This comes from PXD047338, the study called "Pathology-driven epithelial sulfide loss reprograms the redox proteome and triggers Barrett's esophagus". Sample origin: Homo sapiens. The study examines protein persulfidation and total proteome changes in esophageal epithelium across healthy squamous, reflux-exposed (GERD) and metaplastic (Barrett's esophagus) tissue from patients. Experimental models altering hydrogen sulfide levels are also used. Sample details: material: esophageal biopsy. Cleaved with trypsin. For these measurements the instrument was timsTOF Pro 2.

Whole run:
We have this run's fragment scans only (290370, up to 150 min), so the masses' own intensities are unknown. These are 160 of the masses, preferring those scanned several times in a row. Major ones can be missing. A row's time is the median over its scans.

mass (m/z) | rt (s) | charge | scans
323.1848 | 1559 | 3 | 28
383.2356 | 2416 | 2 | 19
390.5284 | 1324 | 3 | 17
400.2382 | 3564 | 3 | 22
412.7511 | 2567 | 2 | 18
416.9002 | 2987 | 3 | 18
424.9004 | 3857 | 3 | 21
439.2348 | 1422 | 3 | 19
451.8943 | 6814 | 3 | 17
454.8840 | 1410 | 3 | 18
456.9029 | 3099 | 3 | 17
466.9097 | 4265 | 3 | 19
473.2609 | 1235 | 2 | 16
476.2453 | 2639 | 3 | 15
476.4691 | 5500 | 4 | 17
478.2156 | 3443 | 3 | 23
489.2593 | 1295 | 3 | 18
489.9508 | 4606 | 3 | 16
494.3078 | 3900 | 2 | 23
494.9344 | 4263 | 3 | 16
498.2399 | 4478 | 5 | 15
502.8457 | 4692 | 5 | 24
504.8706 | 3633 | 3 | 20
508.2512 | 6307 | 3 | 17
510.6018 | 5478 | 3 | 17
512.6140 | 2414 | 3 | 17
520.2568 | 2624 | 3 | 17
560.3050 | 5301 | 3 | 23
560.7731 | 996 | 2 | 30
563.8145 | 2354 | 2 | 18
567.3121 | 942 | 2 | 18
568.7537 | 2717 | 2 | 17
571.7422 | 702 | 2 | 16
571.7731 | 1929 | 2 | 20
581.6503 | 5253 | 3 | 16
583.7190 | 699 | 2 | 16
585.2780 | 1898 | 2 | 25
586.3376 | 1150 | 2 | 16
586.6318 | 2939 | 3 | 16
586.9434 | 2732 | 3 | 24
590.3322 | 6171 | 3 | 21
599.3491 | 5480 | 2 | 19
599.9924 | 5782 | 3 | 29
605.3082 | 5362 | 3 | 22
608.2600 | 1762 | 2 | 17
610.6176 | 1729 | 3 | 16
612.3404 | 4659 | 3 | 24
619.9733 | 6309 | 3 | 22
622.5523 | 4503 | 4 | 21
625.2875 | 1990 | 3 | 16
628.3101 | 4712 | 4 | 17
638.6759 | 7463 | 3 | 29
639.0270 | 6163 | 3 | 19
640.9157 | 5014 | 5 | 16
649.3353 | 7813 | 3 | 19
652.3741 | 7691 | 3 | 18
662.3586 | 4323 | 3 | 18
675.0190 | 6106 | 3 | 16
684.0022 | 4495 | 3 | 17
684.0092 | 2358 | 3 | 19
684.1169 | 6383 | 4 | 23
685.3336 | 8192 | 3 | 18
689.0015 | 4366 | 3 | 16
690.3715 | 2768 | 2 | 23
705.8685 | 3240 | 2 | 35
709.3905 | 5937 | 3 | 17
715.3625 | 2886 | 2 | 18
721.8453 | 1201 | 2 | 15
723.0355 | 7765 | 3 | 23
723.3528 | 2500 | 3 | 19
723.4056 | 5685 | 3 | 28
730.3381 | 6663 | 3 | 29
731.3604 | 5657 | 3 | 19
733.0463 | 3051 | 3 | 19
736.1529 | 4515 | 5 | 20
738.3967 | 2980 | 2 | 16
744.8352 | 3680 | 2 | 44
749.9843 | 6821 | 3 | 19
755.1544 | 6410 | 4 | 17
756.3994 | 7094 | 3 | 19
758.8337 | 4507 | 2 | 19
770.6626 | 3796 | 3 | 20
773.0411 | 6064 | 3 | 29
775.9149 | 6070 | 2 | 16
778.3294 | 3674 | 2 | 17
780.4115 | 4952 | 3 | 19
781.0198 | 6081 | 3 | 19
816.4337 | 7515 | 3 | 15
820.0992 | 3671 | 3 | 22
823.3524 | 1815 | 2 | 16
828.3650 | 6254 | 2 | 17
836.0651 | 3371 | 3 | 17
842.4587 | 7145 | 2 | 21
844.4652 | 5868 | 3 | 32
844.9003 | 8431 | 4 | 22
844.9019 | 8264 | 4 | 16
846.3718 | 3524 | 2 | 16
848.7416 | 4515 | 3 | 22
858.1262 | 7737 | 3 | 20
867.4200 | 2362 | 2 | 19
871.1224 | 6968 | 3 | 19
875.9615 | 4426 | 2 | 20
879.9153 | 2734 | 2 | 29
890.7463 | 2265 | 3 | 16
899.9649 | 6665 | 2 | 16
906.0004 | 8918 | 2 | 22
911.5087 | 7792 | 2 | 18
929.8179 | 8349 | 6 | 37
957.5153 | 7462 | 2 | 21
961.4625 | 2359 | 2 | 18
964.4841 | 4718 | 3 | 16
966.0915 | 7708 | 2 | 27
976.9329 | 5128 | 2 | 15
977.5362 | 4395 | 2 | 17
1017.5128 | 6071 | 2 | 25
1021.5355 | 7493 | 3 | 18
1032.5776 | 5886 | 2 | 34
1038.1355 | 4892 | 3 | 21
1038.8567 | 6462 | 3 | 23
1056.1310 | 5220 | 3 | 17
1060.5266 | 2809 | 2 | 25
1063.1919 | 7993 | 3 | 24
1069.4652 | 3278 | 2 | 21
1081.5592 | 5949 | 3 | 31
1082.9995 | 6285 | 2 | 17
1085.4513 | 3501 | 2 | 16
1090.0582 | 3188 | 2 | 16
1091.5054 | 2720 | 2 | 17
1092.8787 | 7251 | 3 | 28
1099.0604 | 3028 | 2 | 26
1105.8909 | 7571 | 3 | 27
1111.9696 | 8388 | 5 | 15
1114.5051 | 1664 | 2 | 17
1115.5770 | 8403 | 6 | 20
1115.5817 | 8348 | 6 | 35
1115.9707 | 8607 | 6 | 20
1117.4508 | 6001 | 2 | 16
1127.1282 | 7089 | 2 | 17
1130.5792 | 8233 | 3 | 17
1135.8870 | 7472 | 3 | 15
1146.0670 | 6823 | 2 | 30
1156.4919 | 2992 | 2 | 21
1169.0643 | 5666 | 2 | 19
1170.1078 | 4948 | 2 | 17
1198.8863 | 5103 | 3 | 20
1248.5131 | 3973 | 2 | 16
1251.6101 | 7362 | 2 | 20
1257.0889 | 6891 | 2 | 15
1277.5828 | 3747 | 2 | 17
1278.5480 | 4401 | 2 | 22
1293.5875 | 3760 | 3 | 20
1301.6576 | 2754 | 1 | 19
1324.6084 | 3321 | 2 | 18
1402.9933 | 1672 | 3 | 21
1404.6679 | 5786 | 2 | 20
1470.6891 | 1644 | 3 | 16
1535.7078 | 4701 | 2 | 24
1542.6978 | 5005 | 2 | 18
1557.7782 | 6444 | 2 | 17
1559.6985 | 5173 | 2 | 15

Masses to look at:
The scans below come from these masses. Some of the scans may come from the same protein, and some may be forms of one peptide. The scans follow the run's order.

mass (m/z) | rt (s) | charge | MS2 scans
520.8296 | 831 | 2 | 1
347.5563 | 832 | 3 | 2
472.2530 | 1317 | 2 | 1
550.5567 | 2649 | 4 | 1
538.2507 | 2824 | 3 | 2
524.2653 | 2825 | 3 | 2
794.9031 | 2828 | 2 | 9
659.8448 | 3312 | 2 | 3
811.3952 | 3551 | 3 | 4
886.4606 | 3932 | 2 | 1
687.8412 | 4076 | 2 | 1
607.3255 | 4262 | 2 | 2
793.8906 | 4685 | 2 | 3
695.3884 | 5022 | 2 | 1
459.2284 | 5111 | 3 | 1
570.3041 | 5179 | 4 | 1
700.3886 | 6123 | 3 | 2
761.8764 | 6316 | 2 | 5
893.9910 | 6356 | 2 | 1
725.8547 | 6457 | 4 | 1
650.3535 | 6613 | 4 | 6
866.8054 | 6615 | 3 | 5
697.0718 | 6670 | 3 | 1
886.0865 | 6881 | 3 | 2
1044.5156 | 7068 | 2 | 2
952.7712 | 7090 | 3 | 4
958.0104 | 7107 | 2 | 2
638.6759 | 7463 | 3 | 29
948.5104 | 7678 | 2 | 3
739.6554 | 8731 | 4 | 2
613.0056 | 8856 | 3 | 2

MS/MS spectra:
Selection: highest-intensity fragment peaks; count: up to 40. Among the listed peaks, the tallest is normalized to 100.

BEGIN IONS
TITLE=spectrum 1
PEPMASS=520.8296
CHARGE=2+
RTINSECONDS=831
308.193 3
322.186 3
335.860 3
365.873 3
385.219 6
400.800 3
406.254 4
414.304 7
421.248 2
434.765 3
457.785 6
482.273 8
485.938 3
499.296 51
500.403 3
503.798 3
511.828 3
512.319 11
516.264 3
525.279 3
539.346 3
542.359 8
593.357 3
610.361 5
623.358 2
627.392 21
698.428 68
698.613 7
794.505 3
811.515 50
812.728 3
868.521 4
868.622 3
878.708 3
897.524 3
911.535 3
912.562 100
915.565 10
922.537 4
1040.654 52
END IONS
Candidate: KTLAKPNIR (confident, 99%)
Source protein: Trifunctional enzyme subunit beta, mitochondrial (HADHB, P55084)
Assigned peaks:
y3-NH3	385.219
y7 2+	406.254
y4-NH3	482.273
y4	499.296
parent-H2O 2+	511.828
parent-NH3 2+	512.319
b5	542.359
y5-NH3	610.361
y5	627.392
y6	698.428
y7	811.515
y8	912.562
parent	1040.654

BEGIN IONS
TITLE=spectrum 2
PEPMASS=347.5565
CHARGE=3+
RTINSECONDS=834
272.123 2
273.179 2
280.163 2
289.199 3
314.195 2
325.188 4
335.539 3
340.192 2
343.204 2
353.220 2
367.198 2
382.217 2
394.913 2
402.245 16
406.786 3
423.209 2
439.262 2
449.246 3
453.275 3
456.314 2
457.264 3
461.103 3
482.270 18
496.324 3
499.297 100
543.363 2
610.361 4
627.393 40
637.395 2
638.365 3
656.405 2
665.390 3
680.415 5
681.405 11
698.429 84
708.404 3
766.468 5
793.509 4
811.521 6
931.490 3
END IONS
Same neutral mass as scan 1, at another charge and at about the same time. Shared peaks include that scan's y4, y5 and y6.
Candidate: KTLAKPNIR (confident, 99%)
Source protein: Trifunctional enzyme subunit beta, mitochondrial (HADHB, P55084)
Assigned peaks:
internal PNI	325.188
y3	402.245
y4-NH3	482.270
y4	499.297
y5-NH3	610.361
y5	627.393
y6-NH3	681.405
y6	698.429

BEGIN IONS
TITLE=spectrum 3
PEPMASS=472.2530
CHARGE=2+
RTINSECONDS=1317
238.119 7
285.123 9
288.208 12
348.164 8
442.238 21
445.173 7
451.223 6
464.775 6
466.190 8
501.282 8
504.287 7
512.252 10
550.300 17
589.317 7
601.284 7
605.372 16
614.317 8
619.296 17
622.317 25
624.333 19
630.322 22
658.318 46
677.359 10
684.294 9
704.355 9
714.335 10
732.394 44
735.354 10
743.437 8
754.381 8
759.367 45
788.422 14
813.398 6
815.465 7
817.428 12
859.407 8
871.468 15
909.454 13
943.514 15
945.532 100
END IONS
Candidate: LAHEVGW(+3.99)K (tentative, 60%); alternatively other (tentative, 40%)
Source protein: Large ribosomal subunit protein uL13 (RPL13A, P40429), if the peptide is right
Assigned peaks:
b4	451.223
b5	550.300
b6-H2O	589.317
y5	622.317
y6	759.367
y7-NH3	813.398

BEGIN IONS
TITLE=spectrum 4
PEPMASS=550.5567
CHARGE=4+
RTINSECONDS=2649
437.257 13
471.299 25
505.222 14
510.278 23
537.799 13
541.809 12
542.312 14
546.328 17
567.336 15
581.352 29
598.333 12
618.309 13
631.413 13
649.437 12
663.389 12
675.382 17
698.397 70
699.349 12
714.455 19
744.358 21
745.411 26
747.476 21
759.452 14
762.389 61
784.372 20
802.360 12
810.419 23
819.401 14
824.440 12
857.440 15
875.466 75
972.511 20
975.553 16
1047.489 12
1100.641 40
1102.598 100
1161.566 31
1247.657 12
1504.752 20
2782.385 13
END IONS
Candidate: KVKPQPPLSDAYLSGM(+15.99)PAKR (tentative, 60%); alternatively other (tentative, 40%)
Source protein: Large proline-rich protein BAG6 (BAG6, P46379), if the peptide is right
Assigned peaks:
y4	471.299
y7-CH4SO	698.397
y7	762.389
y8	875.466
y14-NH3	1504.752

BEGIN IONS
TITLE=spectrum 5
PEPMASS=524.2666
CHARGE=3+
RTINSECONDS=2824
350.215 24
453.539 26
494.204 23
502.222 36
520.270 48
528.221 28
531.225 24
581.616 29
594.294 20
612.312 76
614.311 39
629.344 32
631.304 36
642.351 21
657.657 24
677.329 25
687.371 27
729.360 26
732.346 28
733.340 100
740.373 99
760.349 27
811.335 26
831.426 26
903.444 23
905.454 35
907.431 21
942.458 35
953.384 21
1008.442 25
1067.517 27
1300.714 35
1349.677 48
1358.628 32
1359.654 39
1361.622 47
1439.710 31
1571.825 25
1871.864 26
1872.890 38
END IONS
Candidate: VLHFDQVTE(-18.01)NTTGK (tentative, 60%); alternatively VLHFDQVT(-18.01)ENTTGK (doubtful, 30%); alternatively other (doubtful, 10%)
The peaks do not settle the modification site.
Source protein: Serpin B3 (SERPINB3, P29508)
Assigned peaks (first sequence):
b3	350.215
y5	520.270
internal HFDQ	528.221
b5-H2O	594.294
b5	612.312
y6	631.304
y7	732.346
b6	740.373
y8	831.426
y9-NH3	942.458
y12	1358.628

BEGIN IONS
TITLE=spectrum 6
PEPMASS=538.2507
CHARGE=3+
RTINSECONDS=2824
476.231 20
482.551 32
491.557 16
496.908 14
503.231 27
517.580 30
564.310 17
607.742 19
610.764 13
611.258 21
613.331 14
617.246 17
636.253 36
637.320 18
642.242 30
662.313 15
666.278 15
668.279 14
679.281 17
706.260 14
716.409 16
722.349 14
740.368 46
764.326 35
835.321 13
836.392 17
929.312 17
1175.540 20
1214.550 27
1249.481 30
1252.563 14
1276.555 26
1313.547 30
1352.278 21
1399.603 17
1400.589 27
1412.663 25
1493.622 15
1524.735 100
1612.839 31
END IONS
Candidate: VLHFDQVTENTTGK with an aluminium ion in place of three protons (+23.958 Da) (unlocalised) (doubtful, 30%); alternatively other (leaning, 70%)
Source protein: Serpin B3 (SERPINB3, P29508), if the peptide is right
Assigned peaks:
b6	764.326
y12	1400.589

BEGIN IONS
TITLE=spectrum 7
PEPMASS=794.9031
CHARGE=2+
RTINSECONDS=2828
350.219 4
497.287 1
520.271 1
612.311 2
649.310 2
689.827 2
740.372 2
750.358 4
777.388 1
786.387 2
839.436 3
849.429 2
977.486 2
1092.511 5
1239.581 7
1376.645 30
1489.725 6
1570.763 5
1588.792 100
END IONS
Candidate: VLHFDQVTENTTGK (confident, 99%)
Source protein: Serpin B3 (SERPINB3, P29508)
Assigned peaks:
b3	350.219
b4	497.287
y5	520.271
b5	612.311
y6	649.310
b6	740.372
y7	750.358
parent-NH3 2+	786.387
b7	839.436
y8	849.429
y9	977.486
y10	1092.511
y11	1239.581
y12	1376.645
y13	1489.725
parent	1588.792

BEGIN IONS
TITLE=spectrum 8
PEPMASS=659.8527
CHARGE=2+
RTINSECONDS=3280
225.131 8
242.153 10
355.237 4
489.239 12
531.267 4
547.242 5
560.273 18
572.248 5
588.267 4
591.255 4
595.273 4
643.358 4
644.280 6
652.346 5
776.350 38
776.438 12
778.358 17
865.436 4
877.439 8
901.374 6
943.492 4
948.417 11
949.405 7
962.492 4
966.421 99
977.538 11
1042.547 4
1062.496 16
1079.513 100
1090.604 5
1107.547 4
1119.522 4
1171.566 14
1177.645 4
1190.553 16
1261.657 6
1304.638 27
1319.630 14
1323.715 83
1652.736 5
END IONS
Candidate: unassigned

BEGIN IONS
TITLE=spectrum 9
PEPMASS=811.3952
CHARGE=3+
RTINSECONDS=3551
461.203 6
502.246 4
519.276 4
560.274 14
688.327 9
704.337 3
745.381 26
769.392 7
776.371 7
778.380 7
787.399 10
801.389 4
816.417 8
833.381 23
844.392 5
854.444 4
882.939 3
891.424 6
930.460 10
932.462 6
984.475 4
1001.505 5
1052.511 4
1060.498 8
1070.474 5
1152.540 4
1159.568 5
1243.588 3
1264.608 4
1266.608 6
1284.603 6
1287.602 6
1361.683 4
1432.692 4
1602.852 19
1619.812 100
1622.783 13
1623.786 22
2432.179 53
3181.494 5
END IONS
Candidate: KFYQTSVESVDFANAPEESRK (fairly confident, 90%)
Source protein: Serpin B3 (SERPINB3, P29508)
Assigned peaks:
y6	745.381
y7	816.417
b15 2+	844.392
b7	854.444
y8	930.460
y9-NH3	984.475
y9	1001.505
b9-H2O	1052.511
y20 2+	1152.540
b11-H2O	1266.608
b11	1284.603
Probable co-eluting peptide: SPFEVQVGPEAGM(+15.99)QK/2 at m/z 810.39, with b4 461.203, b6 688.327, b7 787.399, y8 833.381, y10 1060.498, y11 1159.568

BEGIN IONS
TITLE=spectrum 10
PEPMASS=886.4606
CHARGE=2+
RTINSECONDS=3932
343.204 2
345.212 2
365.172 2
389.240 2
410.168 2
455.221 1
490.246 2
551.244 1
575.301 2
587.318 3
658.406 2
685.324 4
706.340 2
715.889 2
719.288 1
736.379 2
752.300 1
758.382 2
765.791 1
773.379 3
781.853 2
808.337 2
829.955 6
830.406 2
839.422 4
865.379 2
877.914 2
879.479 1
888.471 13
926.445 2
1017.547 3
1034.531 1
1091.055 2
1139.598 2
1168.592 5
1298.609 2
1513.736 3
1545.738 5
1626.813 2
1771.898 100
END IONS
Candidate: LLTEFNKSTDAYELK (fairly confident, 90%)
Source protein: Serpin B3 (SERPINB3, P29508) (or a close relative)
Assigned peaks:
y3	389.240
y8-NH3 2+	455.221
b10 2+	575.301
y13 2+	773.379
y7	839.422
y8	926.445
b9	1034.531
y10	1168.592
y11-NH3	1298.609
y13	1545.738

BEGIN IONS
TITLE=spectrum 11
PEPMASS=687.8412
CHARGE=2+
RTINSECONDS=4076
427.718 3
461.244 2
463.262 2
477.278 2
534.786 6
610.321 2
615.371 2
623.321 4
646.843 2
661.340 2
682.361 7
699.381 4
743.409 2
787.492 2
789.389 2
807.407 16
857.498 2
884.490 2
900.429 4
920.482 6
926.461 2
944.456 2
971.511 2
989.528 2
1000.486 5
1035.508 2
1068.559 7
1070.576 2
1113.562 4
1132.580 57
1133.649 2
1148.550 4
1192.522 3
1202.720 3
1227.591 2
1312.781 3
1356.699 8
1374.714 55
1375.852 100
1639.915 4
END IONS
Candidate: ELPDLEDLM(+15.99)KR (fairly confident, 90%)
Source protein: Glyoxalase domain-containing protein 4 (GLOD4, Q9HC38)
Assigned peaks:
y10 2+	623.321
y5-NH3	661.340
y6-H2O	789.389
y6	807.407
y7	920.482
y8-CH4SO	971.511
y8	1035.508
y9-CH4SO	1068.559
y9	1132.580

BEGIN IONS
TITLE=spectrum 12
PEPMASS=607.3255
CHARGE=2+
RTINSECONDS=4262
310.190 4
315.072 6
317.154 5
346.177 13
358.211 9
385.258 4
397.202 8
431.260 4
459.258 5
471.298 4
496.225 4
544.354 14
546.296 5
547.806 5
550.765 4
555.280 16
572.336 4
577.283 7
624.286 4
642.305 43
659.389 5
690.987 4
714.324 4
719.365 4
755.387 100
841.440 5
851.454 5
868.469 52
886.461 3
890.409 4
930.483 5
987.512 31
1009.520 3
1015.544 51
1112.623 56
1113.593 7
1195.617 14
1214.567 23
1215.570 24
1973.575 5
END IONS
Candidate: TPFLLSGTSYK (confident, 99%)
Source protein: Trifunctional enzyme subunit beta, mitochondrial (HADHB, P55084)
Assigned peaks:
b3	346.177
internal PFL	358.211
y3	397.202
a4	431.260
b4	459.258
y10-H2O 2+	547.806
y5	555.280
b5	572.336
y6-H2O	624.286
y6	642.305
b6	659.389
y7	755.387
y8-NH3	851.454
y8	868.469
b9-H2O	886.461
y9	1015.544

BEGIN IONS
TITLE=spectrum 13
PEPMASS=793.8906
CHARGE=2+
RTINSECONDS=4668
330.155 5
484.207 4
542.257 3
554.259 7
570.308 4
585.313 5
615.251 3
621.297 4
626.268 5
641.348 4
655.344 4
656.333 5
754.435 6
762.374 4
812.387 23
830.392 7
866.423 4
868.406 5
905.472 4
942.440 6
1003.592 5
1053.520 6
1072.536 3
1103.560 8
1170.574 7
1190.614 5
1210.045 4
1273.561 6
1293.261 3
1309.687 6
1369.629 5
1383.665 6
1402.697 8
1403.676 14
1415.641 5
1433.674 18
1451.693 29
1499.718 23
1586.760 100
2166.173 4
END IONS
Candidate: SPPDSPTDALM(+15.99)QLAK (fairly confident, 90%)
Source protein: Isoform 2 of Talin-1 (TLN1, Q9Y490-2)
Assigned peaks:
b5	484.207
y8	905.472
y10	1103.560
y11	1190.614
b13	1369.629
y13	1402.697
y14	1499.718

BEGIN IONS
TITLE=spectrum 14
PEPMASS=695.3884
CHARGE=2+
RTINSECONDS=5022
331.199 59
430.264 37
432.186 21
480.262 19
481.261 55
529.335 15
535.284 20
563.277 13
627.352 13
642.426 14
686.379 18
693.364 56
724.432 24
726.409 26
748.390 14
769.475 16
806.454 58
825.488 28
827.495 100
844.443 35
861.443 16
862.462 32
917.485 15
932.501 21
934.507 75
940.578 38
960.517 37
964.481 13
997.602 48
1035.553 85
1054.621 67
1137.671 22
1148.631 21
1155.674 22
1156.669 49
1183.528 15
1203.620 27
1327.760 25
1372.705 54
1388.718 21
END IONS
Candidate: SFTGGLGQLVVPSK (confident, 99%)
Source protein: TSC22 domain family protein 4 (TSC22D4, Q9Y3Q8)
Assigned peaks:
y3	331.199
y4	430.264
b5-H2O	432.186
y5	529.335
a6	535.284
b6	563.277
y6	642.426
parent-H2O 2+	686.379
y8	827.495
b9	861.443
y9	940.578
b10	960.517
y10	997.602
y11	1054.621
y12-H2O	1137.671
y12	1155.674
Probable co-eluting peptide: DGALTQLNVAFSR/2 at m/z 696.37, with y6 693.364, y7 806.454, y8 934.507, y9 1035.553, y10 1148.631

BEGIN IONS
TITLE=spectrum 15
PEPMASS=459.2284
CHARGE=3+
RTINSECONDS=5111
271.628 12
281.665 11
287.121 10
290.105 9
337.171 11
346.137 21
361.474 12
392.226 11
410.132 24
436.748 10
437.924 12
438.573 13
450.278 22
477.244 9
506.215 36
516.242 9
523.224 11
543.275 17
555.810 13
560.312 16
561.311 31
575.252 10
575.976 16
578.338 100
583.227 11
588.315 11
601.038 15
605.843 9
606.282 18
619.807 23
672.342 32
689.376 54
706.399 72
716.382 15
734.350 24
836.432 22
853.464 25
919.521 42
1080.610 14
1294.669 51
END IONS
Candidate: M(+15.99)FDLFQQFRK (confident, 99%)
Source protein: Serpin B3 (SERPINB3, P29508) (or a close relative)
Assigned peaks:
b3-CH4SO	346.137
b3	410.132
y3	450.278
b4	523.224
y4-NH3	561.311
y4	578.338
b9-H2O 2+	606.282
y5-NH3	689.376
y5	706.399
b6-CH4SO	734.350
y6-NH3	836.432
y6	853.464

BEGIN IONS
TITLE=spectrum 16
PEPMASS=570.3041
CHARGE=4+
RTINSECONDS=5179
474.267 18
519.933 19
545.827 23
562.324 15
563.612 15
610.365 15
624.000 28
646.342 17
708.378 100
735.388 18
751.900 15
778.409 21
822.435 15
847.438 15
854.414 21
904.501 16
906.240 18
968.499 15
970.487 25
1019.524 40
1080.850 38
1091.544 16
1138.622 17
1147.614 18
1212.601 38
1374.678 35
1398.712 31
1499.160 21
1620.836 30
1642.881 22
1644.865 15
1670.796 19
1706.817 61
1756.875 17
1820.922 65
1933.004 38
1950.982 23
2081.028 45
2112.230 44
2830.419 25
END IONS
Candidate: TPFLLSGTSYKDLM(+15.99)PHDLAR (fairly confident, 90%)
Source protein: Trifunctional enzyme subunit beta, mitochondrial (HADHB, P55084)
Assigned peaks:
y4	474.267
y6	708.378
y8-CH4SO	904.501
y8	968.499
y9-CH4SO	1019.524
y10-CH4SO	1147.614
y11	1374.678
y15	1706.817

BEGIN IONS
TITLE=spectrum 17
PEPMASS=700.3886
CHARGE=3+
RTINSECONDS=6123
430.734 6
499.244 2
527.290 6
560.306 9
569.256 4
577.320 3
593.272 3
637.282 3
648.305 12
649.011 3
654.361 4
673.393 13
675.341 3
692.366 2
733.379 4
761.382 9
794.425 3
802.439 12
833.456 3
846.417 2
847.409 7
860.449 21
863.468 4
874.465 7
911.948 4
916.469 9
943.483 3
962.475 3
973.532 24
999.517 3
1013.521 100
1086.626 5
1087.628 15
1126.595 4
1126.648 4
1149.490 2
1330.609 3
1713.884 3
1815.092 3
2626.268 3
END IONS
Candidate: GKDLSM(+15.99)IVLLPNEIDGLQK (confident, 99%)
Source protein: Serpin B3 (SERPINB3, P29508) (or a close relative)
Assigned peaks:
b8 2+	430.734
y5	560.306
internal PNEID	569.256
b6	648.305
y6	673.393
b7	761.382
y7	802.439
b8	860.449
y8	916.469
b9	973.532
y9	1013.521
b10	1086.626
y10	1126.595

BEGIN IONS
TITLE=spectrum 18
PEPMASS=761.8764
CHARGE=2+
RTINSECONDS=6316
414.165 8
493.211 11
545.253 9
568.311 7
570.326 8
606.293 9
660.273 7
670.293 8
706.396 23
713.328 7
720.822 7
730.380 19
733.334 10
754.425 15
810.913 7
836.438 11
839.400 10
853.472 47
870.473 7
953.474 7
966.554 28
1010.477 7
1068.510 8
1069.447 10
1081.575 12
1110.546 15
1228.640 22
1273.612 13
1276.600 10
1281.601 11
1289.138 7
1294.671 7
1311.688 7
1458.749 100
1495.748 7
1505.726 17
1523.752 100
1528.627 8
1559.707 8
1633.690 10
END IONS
Compared with scan 15, the neutral mass is about 147.07 Da heavier. Recurring here: that scan's y5 and y6. Moved by the same mass: that scan's b4 to 670.293 (b5 here).
Candidate: FM(+15.99)FDLFQQFRK (confident, 99%)
Source protein: Serpin B3 (SERPINB3, P29508) (or a close relative)
Assigned peaks:
b4-CH4SO	493.211
b5-CH4SO	606.293
b5	670.293
y5	706.396
y6-NH3	836.438
y6	853.472
y7	966.554
y8	1081.575
y9	1228.640
y10-CH4SO	1311.688

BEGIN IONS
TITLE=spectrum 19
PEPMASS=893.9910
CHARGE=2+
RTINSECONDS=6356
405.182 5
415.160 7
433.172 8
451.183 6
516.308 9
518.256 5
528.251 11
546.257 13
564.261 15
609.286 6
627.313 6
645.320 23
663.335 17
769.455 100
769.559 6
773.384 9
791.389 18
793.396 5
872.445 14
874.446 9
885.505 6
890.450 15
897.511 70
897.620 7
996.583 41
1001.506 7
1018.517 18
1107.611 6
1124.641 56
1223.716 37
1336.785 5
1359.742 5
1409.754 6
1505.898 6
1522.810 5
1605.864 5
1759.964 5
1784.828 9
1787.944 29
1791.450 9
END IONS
Candidate: ESFSLVQVQPGVDIIR (fairly confident, 90%)
Source protein: Large proline-rich protein BAG6 (BAG6, P46379)
Assigned peaks:
b4-H2O	433.172
b4	451.183
y4	516.308
b5-H2O	546.257
b5	564.261
b6-H2O	645.320
b6	663.335
y7	769.455
b7-H2O	773.384
b7	791.389
b8-H2O	872.445
b8	890.450
y8	897.511
y9	996.583
b9-NH3	1001.506
b9	1018.517
y10-NH3	1107.611
y10	1124.641
y11	1223.716
y12	1336.785

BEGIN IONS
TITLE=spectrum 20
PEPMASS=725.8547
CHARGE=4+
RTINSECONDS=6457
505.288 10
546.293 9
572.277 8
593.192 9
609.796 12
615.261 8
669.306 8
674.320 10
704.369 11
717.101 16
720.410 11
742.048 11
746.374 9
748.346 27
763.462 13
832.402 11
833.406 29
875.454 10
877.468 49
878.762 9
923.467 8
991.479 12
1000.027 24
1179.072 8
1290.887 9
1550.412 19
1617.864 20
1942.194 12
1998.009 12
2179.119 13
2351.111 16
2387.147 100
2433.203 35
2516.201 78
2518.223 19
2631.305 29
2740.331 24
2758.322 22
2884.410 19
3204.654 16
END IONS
Candidate: AAELEM(+15.99)ELNEHSLVIDTLKEVDETR (fairly confident, 90%)
Source protein: Prefoldin subunit 2 (PFDN2, Q9UHV9)
Assigned peaks:
y18 3+	704.369
y6	748.346
y14	1617.864
y17	1998.009
y20	2387.147
y21	2516.201
y23-H2O	2740.331
y23	2758.322

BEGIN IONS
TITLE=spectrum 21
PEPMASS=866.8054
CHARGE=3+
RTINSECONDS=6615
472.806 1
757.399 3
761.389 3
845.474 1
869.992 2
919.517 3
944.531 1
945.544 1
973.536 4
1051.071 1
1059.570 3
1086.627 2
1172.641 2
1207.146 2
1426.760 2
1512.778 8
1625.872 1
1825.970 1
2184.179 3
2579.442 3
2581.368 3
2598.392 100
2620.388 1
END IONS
Relative to scan 17, the neutral mass is about 499.25 Da heavier. The peaks in common include that scan's b7, b9 and b10. Shifted by that mass: that scan's y5 to 1059.570 (y9 here), y6 to 1172.641 (y10 here), y9 to 1512.778 (y13 here), y10 to 1625.872 (y14 here).
Candidate: GKDLSM(+15.99)IVLLPNEIDGLQKLEEK (fairly confident, 90%)
Source protein: Serpin B3 (SERPINB3, P29508) (or a close relative)
Assigned peaks:
y6-NH3	757.399
b7	761.389
parent-CH4SO 3+	845.474
y15 2+	869.992
y16 2+	919.517
y8	944.531
a9	945.544
b9	973.536
y9	1059.570
b10	1086.627
y10	1172.641
y21 2+	1207.146
b13	1426.760
y13	1512.778
y14	1625.872
parent	2598.392

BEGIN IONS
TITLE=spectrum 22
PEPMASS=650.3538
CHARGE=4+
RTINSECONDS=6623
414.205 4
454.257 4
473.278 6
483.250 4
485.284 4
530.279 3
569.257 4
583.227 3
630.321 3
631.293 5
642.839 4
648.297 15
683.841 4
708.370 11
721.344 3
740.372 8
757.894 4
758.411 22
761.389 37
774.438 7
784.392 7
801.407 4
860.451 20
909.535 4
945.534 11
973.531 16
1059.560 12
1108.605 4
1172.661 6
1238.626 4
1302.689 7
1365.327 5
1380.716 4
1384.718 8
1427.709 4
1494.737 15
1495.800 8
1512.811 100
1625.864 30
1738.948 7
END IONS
Same neutral mass as scan 21, in a different charge state and at about the same time. Recurring here: scan 21's b7, b9, y9, y10 and y14.
Candidate: GKDLSM(+15.99)IVLLPNEIDGLQKLEEK (fairly confident, 90%)
Source protein: Serpin B3 (SERPINB3, P29508) (or a close relative)
Assigned peaks:
internal M(+15.99)IVL	473.278
b5-H2O	483.250
y9 2+	530.279
internal PNEID	569.257
y11-NH3 2+	642.839
b6	648.297
y12 2+	708.370
b7	761.389
y6	774.438
b8	860.451
b9-CH4SO	909.535
a9	945.534
b9	973.531
y9	1059.560
y10	1172.661
y14	1625.864
y15	1738.948

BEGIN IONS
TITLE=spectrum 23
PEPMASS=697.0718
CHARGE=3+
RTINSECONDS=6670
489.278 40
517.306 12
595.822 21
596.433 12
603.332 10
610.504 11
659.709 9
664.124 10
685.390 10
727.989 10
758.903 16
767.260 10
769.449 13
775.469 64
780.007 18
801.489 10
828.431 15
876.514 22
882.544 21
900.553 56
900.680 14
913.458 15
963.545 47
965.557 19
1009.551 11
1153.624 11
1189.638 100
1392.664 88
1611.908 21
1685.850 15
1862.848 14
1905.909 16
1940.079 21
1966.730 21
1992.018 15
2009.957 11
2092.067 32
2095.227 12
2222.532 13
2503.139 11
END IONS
Candidate: LPYKVLSVPESTPFTAVLK (fairly confident, 90%)
Source protein: Ubiquitin-fold modifier 1 (UFM1, P61960)
Assigned peaks:
y7	775.469
b7	801.489
y8	876.514
b8-H2O	882.544
b8	900.553
y9	963.545
y11	1189.638

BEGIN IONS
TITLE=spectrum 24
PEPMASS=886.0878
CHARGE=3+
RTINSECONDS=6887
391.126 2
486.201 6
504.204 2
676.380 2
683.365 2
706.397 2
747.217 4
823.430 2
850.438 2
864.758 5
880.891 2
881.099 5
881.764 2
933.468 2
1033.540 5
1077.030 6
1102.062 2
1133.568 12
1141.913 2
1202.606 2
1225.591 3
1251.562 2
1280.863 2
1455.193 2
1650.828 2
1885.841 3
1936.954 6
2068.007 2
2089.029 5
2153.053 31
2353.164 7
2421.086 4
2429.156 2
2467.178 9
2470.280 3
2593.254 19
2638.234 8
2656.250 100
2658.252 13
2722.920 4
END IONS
Candidate: (+42.01)-M(+15.99)NSLSEANTKFM(+15.99)FDLFQQFRK (fairly confident, 90%)
Source protein: Serpin B3 (SERPINB3, P29508) (or a close relative)
Assigned peaks:
b3	391.126
b4-H2O	486.201
b4	504.204
y5	706.397
parent-CH4SO 3+	864.758
y14 2+	933.468
y17 2+	1077.030
y18 2+	1133.568
y20-NH3 2+	1225.591
y12	1650.828
y15	1936.954
y17-CH4SO	2089.029
y17	2153.053
y19	2353.164
y20	2467.178
parent	2656.250

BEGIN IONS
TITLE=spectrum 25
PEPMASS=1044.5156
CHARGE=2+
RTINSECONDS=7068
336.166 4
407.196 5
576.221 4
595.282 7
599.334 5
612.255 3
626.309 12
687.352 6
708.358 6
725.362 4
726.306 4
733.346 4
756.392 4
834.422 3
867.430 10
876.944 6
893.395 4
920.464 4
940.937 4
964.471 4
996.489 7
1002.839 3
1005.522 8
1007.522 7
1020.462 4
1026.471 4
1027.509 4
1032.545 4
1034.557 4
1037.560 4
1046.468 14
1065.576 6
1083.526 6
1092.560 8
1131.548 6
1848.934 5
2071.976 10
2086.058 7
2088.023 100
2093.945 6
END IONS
Candidate: SKENNIFYSPISITSALGM(+15.99) (fairly confident, 90%)
Source protein: Serpin B3 (SERPINB3, P29508) (or a close relative)
Assigned peaks:
y4	407.196
y6	595.282
y7	708.358
b16 2+	876.944
b8	996.489
y10	1005.522
b9	1083.526
y11	1092.560
b17-NH3	1848.934
parent	2088.023

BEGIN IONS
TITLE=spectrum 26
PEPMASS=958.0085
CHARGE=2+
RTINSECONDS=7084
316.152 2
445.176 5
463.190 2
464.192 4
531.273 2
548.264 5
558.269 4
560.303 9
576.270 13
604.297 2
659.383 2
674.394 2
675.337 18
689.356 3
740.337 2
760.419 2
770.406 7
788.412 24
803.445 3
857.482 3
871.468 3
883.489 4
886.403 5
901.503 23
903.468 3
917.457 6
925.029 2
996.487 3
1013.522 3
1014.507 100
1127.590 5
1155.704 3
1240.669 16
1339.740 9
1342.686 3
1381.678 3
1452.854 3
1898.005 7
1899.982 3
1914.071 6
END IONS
Candidate: DLSM(+15.99)IVLLPN(+0.98)EIDGLQK (fairly confident, 95%)
Source protein: Serpin B3 (SERPINB3, P29508) (or a close relative)
Assigned peaks:
b3	316.152
b4-H2O	445.176
b4	463.190
y5	560.303
b5	576.270
b6	675.337
b7-H2O	770.406
b7	788.412
b8-H2O	883.489
b8	901.503
y8	917.457
y9-H2O	996.487
y9	1014.507
y10	1127.590
y11	1240.669
y12	1339.740

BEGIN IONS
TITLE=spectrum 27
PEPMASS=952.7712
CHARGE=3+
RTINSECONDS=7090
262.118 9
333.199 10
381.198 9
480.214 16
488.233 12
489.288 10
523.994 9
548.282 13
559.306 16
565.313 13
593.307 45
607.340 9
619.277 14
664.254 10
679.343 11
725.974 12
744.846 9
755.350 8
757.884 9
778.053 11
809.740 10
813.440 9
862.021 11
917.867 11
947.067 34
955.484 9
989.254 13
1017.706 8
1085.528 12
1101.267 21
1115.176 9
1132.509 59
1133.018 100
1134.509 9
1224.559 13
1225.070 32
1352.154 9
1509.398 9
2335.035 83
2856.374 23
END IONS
Candidate: FNFLAPELPAVSEFSTSETM(+15.99)GHSADR (doubtful, 35%); alternatively other (leaning, 65%)
Source protein: Trifunctional enzyme subunit beta, mitochondrial (HADHB, P55084), if the peptide is right
Assigned peaks:
b2	262.118
a5	565.313
b5	593.307
internal PELPAV	607.340
y21 2+	1132.509
y21 2+ M+1	1133.018
y23 2+	1224.559
y23 2+ M+1	1225.070
y22	2335.035

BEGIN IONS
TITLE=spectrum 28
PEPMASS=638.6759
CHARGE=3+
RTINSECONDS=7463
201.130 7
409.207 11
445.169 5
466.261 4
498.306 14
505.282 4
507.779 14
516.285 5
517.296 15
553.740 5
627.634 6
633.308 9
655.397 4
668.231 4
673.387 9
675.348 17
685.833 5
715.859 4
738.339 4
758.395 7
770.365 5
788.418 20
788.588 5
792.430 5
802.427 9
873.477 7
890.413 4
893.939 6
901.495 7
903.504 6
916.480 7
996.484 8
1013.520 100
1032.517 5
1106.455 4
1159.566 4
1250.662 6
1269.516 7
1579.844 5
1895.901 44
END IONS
Against scan 26, the neutral mass is about 1.00 Da lighter. The peaks in common include that scan's b6, b7 and b8. Moved by the same mass: scan 26's y8 to 916.480, y9 to 1013.520.
Candidate: DLSM(+15.99)IVLLPNEIDGLQK (fairly confident, 90%)
Source protein: Serpin B3 (SERPINB3, P29508) (or a close relative)
Assigned peaks:
b4-H2O	445.169
y6	673.387
b6	675.348
b7	788.418
y7	802.427
b8	901.495
y8	916.480
y9-NH3	996.484
y9	1013.520

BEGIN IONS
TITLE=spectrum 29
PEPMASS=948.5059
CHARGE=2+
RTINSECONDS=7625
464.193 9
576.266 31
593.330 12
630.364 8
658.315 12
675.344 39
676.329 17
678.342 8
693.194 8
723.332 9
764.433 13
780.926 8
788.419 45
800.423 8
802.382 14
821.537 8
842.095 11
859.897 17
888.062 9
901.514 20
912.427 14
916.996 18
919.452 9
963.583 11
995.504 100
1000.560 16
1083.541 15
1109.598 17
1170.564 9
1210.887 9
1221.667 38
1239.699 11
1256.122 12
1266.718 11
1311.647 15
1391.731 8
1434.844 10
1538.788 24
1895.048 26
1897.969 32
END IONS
Candidate: no peptide assigned

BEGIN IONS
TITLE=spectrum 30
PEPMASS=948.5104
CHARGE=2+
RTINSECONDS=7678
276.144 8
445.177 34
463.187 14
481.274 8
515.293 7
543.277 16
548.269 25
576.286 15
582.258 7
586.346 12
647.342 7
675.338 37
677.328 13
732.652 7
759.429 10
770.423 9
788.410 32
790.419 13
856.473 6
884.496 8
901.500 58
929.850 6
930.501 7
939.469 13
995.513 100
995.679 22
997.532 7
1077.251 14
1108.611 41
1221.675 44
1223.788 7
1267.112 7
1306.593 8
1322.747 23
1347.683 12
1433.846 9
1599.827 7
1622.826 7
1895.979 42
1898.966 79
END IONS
Candidate: DLSM(+15.99)IVLLPNE(-18.01)IDGLQK (doubtful, 20%); alternatively DLSM(+15.99)IVLLPNEID(-18.01)GLQK (doubtful, 15%); alternatively other (leaning, 65%)
The peaks do not settle the modification site.
Source protein: Serpin B3 (SERPINB3, P29508) (or a close relative), if the peptide is right
Assigned peaks (first sequence):
b4-H2O	445.177
b4	463.187
y5-NH3	543.277
a6	647.342
b6	675.338
b7-H2O	770.423
b7	788.410
b8	901.500
y9	995.513
y10	1108.611
y11	1221.675
y13	1433.846

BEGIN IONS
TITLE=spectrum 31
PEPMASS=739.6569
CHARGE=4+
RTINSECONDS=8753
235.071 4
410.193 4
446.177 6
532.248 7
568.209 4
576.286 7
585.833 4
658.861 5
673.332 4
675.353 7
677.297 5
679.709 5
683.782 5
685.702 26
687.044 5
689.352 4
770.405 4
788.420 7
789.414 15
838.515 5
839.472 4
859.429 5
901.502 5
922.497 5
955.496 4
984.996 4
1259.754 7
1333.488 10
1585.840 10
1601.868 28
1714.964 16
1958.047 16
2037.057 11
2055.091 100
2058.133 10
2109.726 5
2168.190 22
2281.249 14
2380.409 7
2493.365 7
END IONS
Relative to scan 28, this peptide measures about 1041.59 Da heavier. Shared peaks include scan 28's b7 and b8. Moved by the same mass: that scan's y6 to 1714.964 (y15 here), y8 to 1958.047 (y17 here), y9 to 2055.091 (y18 here).
Candidate: DLSM(+15.99)IVLLPNEIDGLQKLEEKLTAEK (fairly confident, 90%)
Source protein: Serpin B3 (SERPINB3, P29508) (or a close relative)
Assigned peaks:
y10-H2O 2+	585.833
y18 3+	685.702
b7-H2O	770.405
b7	788.420
b8	901.502
y16 2+	922.497
y14	1601.868
y15	1714.964
y17	1958.047
y18-H2O	2037.057
y18	2055.091
y19	2168.190
y20	2281.249

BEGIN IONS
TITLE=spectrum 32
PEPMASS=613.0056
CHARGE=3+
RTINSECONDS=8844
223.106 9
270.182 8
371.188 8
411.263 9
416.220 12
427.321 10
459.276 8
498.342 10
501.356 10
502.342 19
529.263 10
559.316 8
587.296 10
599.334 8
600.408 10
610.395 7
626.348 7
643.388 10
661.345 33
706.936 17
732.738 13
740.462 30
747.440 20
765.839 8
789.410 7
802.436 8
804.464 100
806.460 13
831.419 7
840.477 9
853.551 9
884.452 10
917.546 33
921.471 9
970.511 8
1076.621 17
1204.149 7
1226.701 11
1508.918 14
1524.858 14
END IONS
Candidate: YSPISITSALGM(+15.99)VLLGAK (fairly confident, 90%)
Source protein: Serpin B3 (SERPINB3, P29508) (or a close relative)
Assigned peaks:
a2	223.106
y9 2+	459.276
internal PISITS	599.334
y6	600.408
b6	661.345
y8-CH4SO	740.462
y7	747.440
y8	804.464
b8-H2O	831.419
y9-CH4SO	853.551
y9	917.546

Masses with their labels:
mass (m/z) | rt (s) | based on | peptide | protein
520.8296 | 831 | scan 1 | KTLAKPNIR | HADHB
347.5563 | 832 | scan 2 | KTLAKPNIR | HADHB
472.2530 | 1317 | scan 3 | LAHEVGW(+3.99)K (uncertain) | RPL13A, if the peptide is right
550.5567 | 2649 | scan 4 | KVKPQPPLSDAYLSGM(+15.99)PAKR (uncertain) | BAG6, if the peptide is right
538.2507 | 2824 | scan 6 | VLHFDQVTENTTGK + an aluminium ion in place of three protons (+23.958 Da) (site open) (only a guess) | SERPINB3, if the peptide is right
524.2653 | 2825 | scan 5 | VLHFDQVTE(-18.01)NTTGK (site uncertain) | SERPINB3
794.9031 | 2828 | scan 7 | VLHFDQVTENTTGK | SERPINB3
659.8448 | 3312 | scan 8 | unknown | -
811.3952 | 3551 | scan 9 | KFYQTSVESVDFANAPEESRK | SERPINB3
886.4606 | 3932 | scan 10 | LLTEFNKSTDAYELK | SERPINB3 (or a close relative)
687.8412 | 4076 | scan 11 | ELPDLEDLM(+15.99)KR | GLOD4
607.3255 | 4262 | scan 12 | TPFLLSGTSYK | HADHB
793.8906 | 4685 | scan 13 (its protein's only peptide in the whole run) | SPPDSPTDALM(+15.99)QLAK | TLN1 (rests on one peptide)
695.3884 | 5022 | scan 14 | SFTGGLGQLVVPSK | TSC22D4
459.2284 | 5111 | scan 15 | M(+15.99)FDLFQQFRK | SERPINB3 (or a close relative)
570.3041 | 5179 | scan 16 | TPFLLSGTSYKDLM(+15.99)PHDLAR | HADHB
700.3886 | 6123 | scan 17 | GKDLSM(+15.99)IVLLPNEIDGLQK | SERPINB3 (or a close relative)
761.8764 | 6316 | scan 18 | FM(+15.99)FDLFQQFRK | SERPINB3 (or a close relative)
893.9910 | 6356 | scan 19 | ESFSLVQVQPGVDIIR | BAG6
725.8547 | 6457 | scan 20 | AAELEM(+15.99)ELNEHSLVIDTLKEVDETR | PFDN2
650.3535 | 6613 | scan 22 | GKDLSM(+15.99)IVLLPNEIDGLQKLEEK | SERPINB3 (or a close relative)
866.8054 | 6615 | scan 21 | GKDLSM(+15.99)IVLLPNEIDGLQKLEEK | SERPINB3 (or a close relative)
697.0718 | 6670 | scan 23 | LPYKVLSVPESTPFTAVLK | UFM1
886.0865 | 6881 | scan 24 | (+42.01)-M(+15.99)NSLSEANTKFM(+15.99)FDLFQQFRK | SERPINB3 (or a close relative)
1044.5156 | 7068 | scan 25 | SKENNIFYSPISITSALGM(+15.99) | SERPINB3 (or a close relative)
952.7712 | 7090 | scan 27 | FNFLAPELPAVSEFSTSETM(+15.99)GHSADR (only a guess) | HADHB, if the peptide is right
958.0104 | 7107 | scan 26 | DLSM(+15.99)IVLLPN(+0.98)EIDGLQK | SERPINB3 (or a close relative)
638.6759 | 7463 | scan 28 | DLSM(+15.99)IVLLPNEIDGLQK | SERPINB3 (or a close relative)
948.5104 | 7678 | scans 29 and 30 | DLSM(+15.99)IVLLPNE(-18.01)IDGLQK (only a guess) | SERPINB3 (or a close relative), if the peptide is right
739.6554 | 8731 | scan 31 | DLSM(+15.99)IVLLPNEIDGLQKLEEKLTAEK | SERPINB3 (or a close relative)
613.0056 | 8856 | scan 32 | YSPISITSALGM(+15.99)VLLGAK | SERPINB3 (or a close relative)

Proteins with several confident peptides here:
- Scans 1, 2, 12 and 16: 3 peptides of Trifunctional enzyme subunit beta, mitochondrial (HADHB, P55084). These scans cover residues 44-52 and 62-81 of its 474 residues. Scan 27 may belong here too.
- Scans 5, 7, 9, 10, 15, 17, 18, 21, 22, 24, 25, 26, 28, 31 and 32: 12 peptides of Serpin B3 (SERPINB3, P29508). These scans cover residues 1-46, 56-69, 88-102, 125-145 and 238-265 of its 390 residues. 10 of the peptides could also come from a close relative. Scans 6 and 30 may belong here too.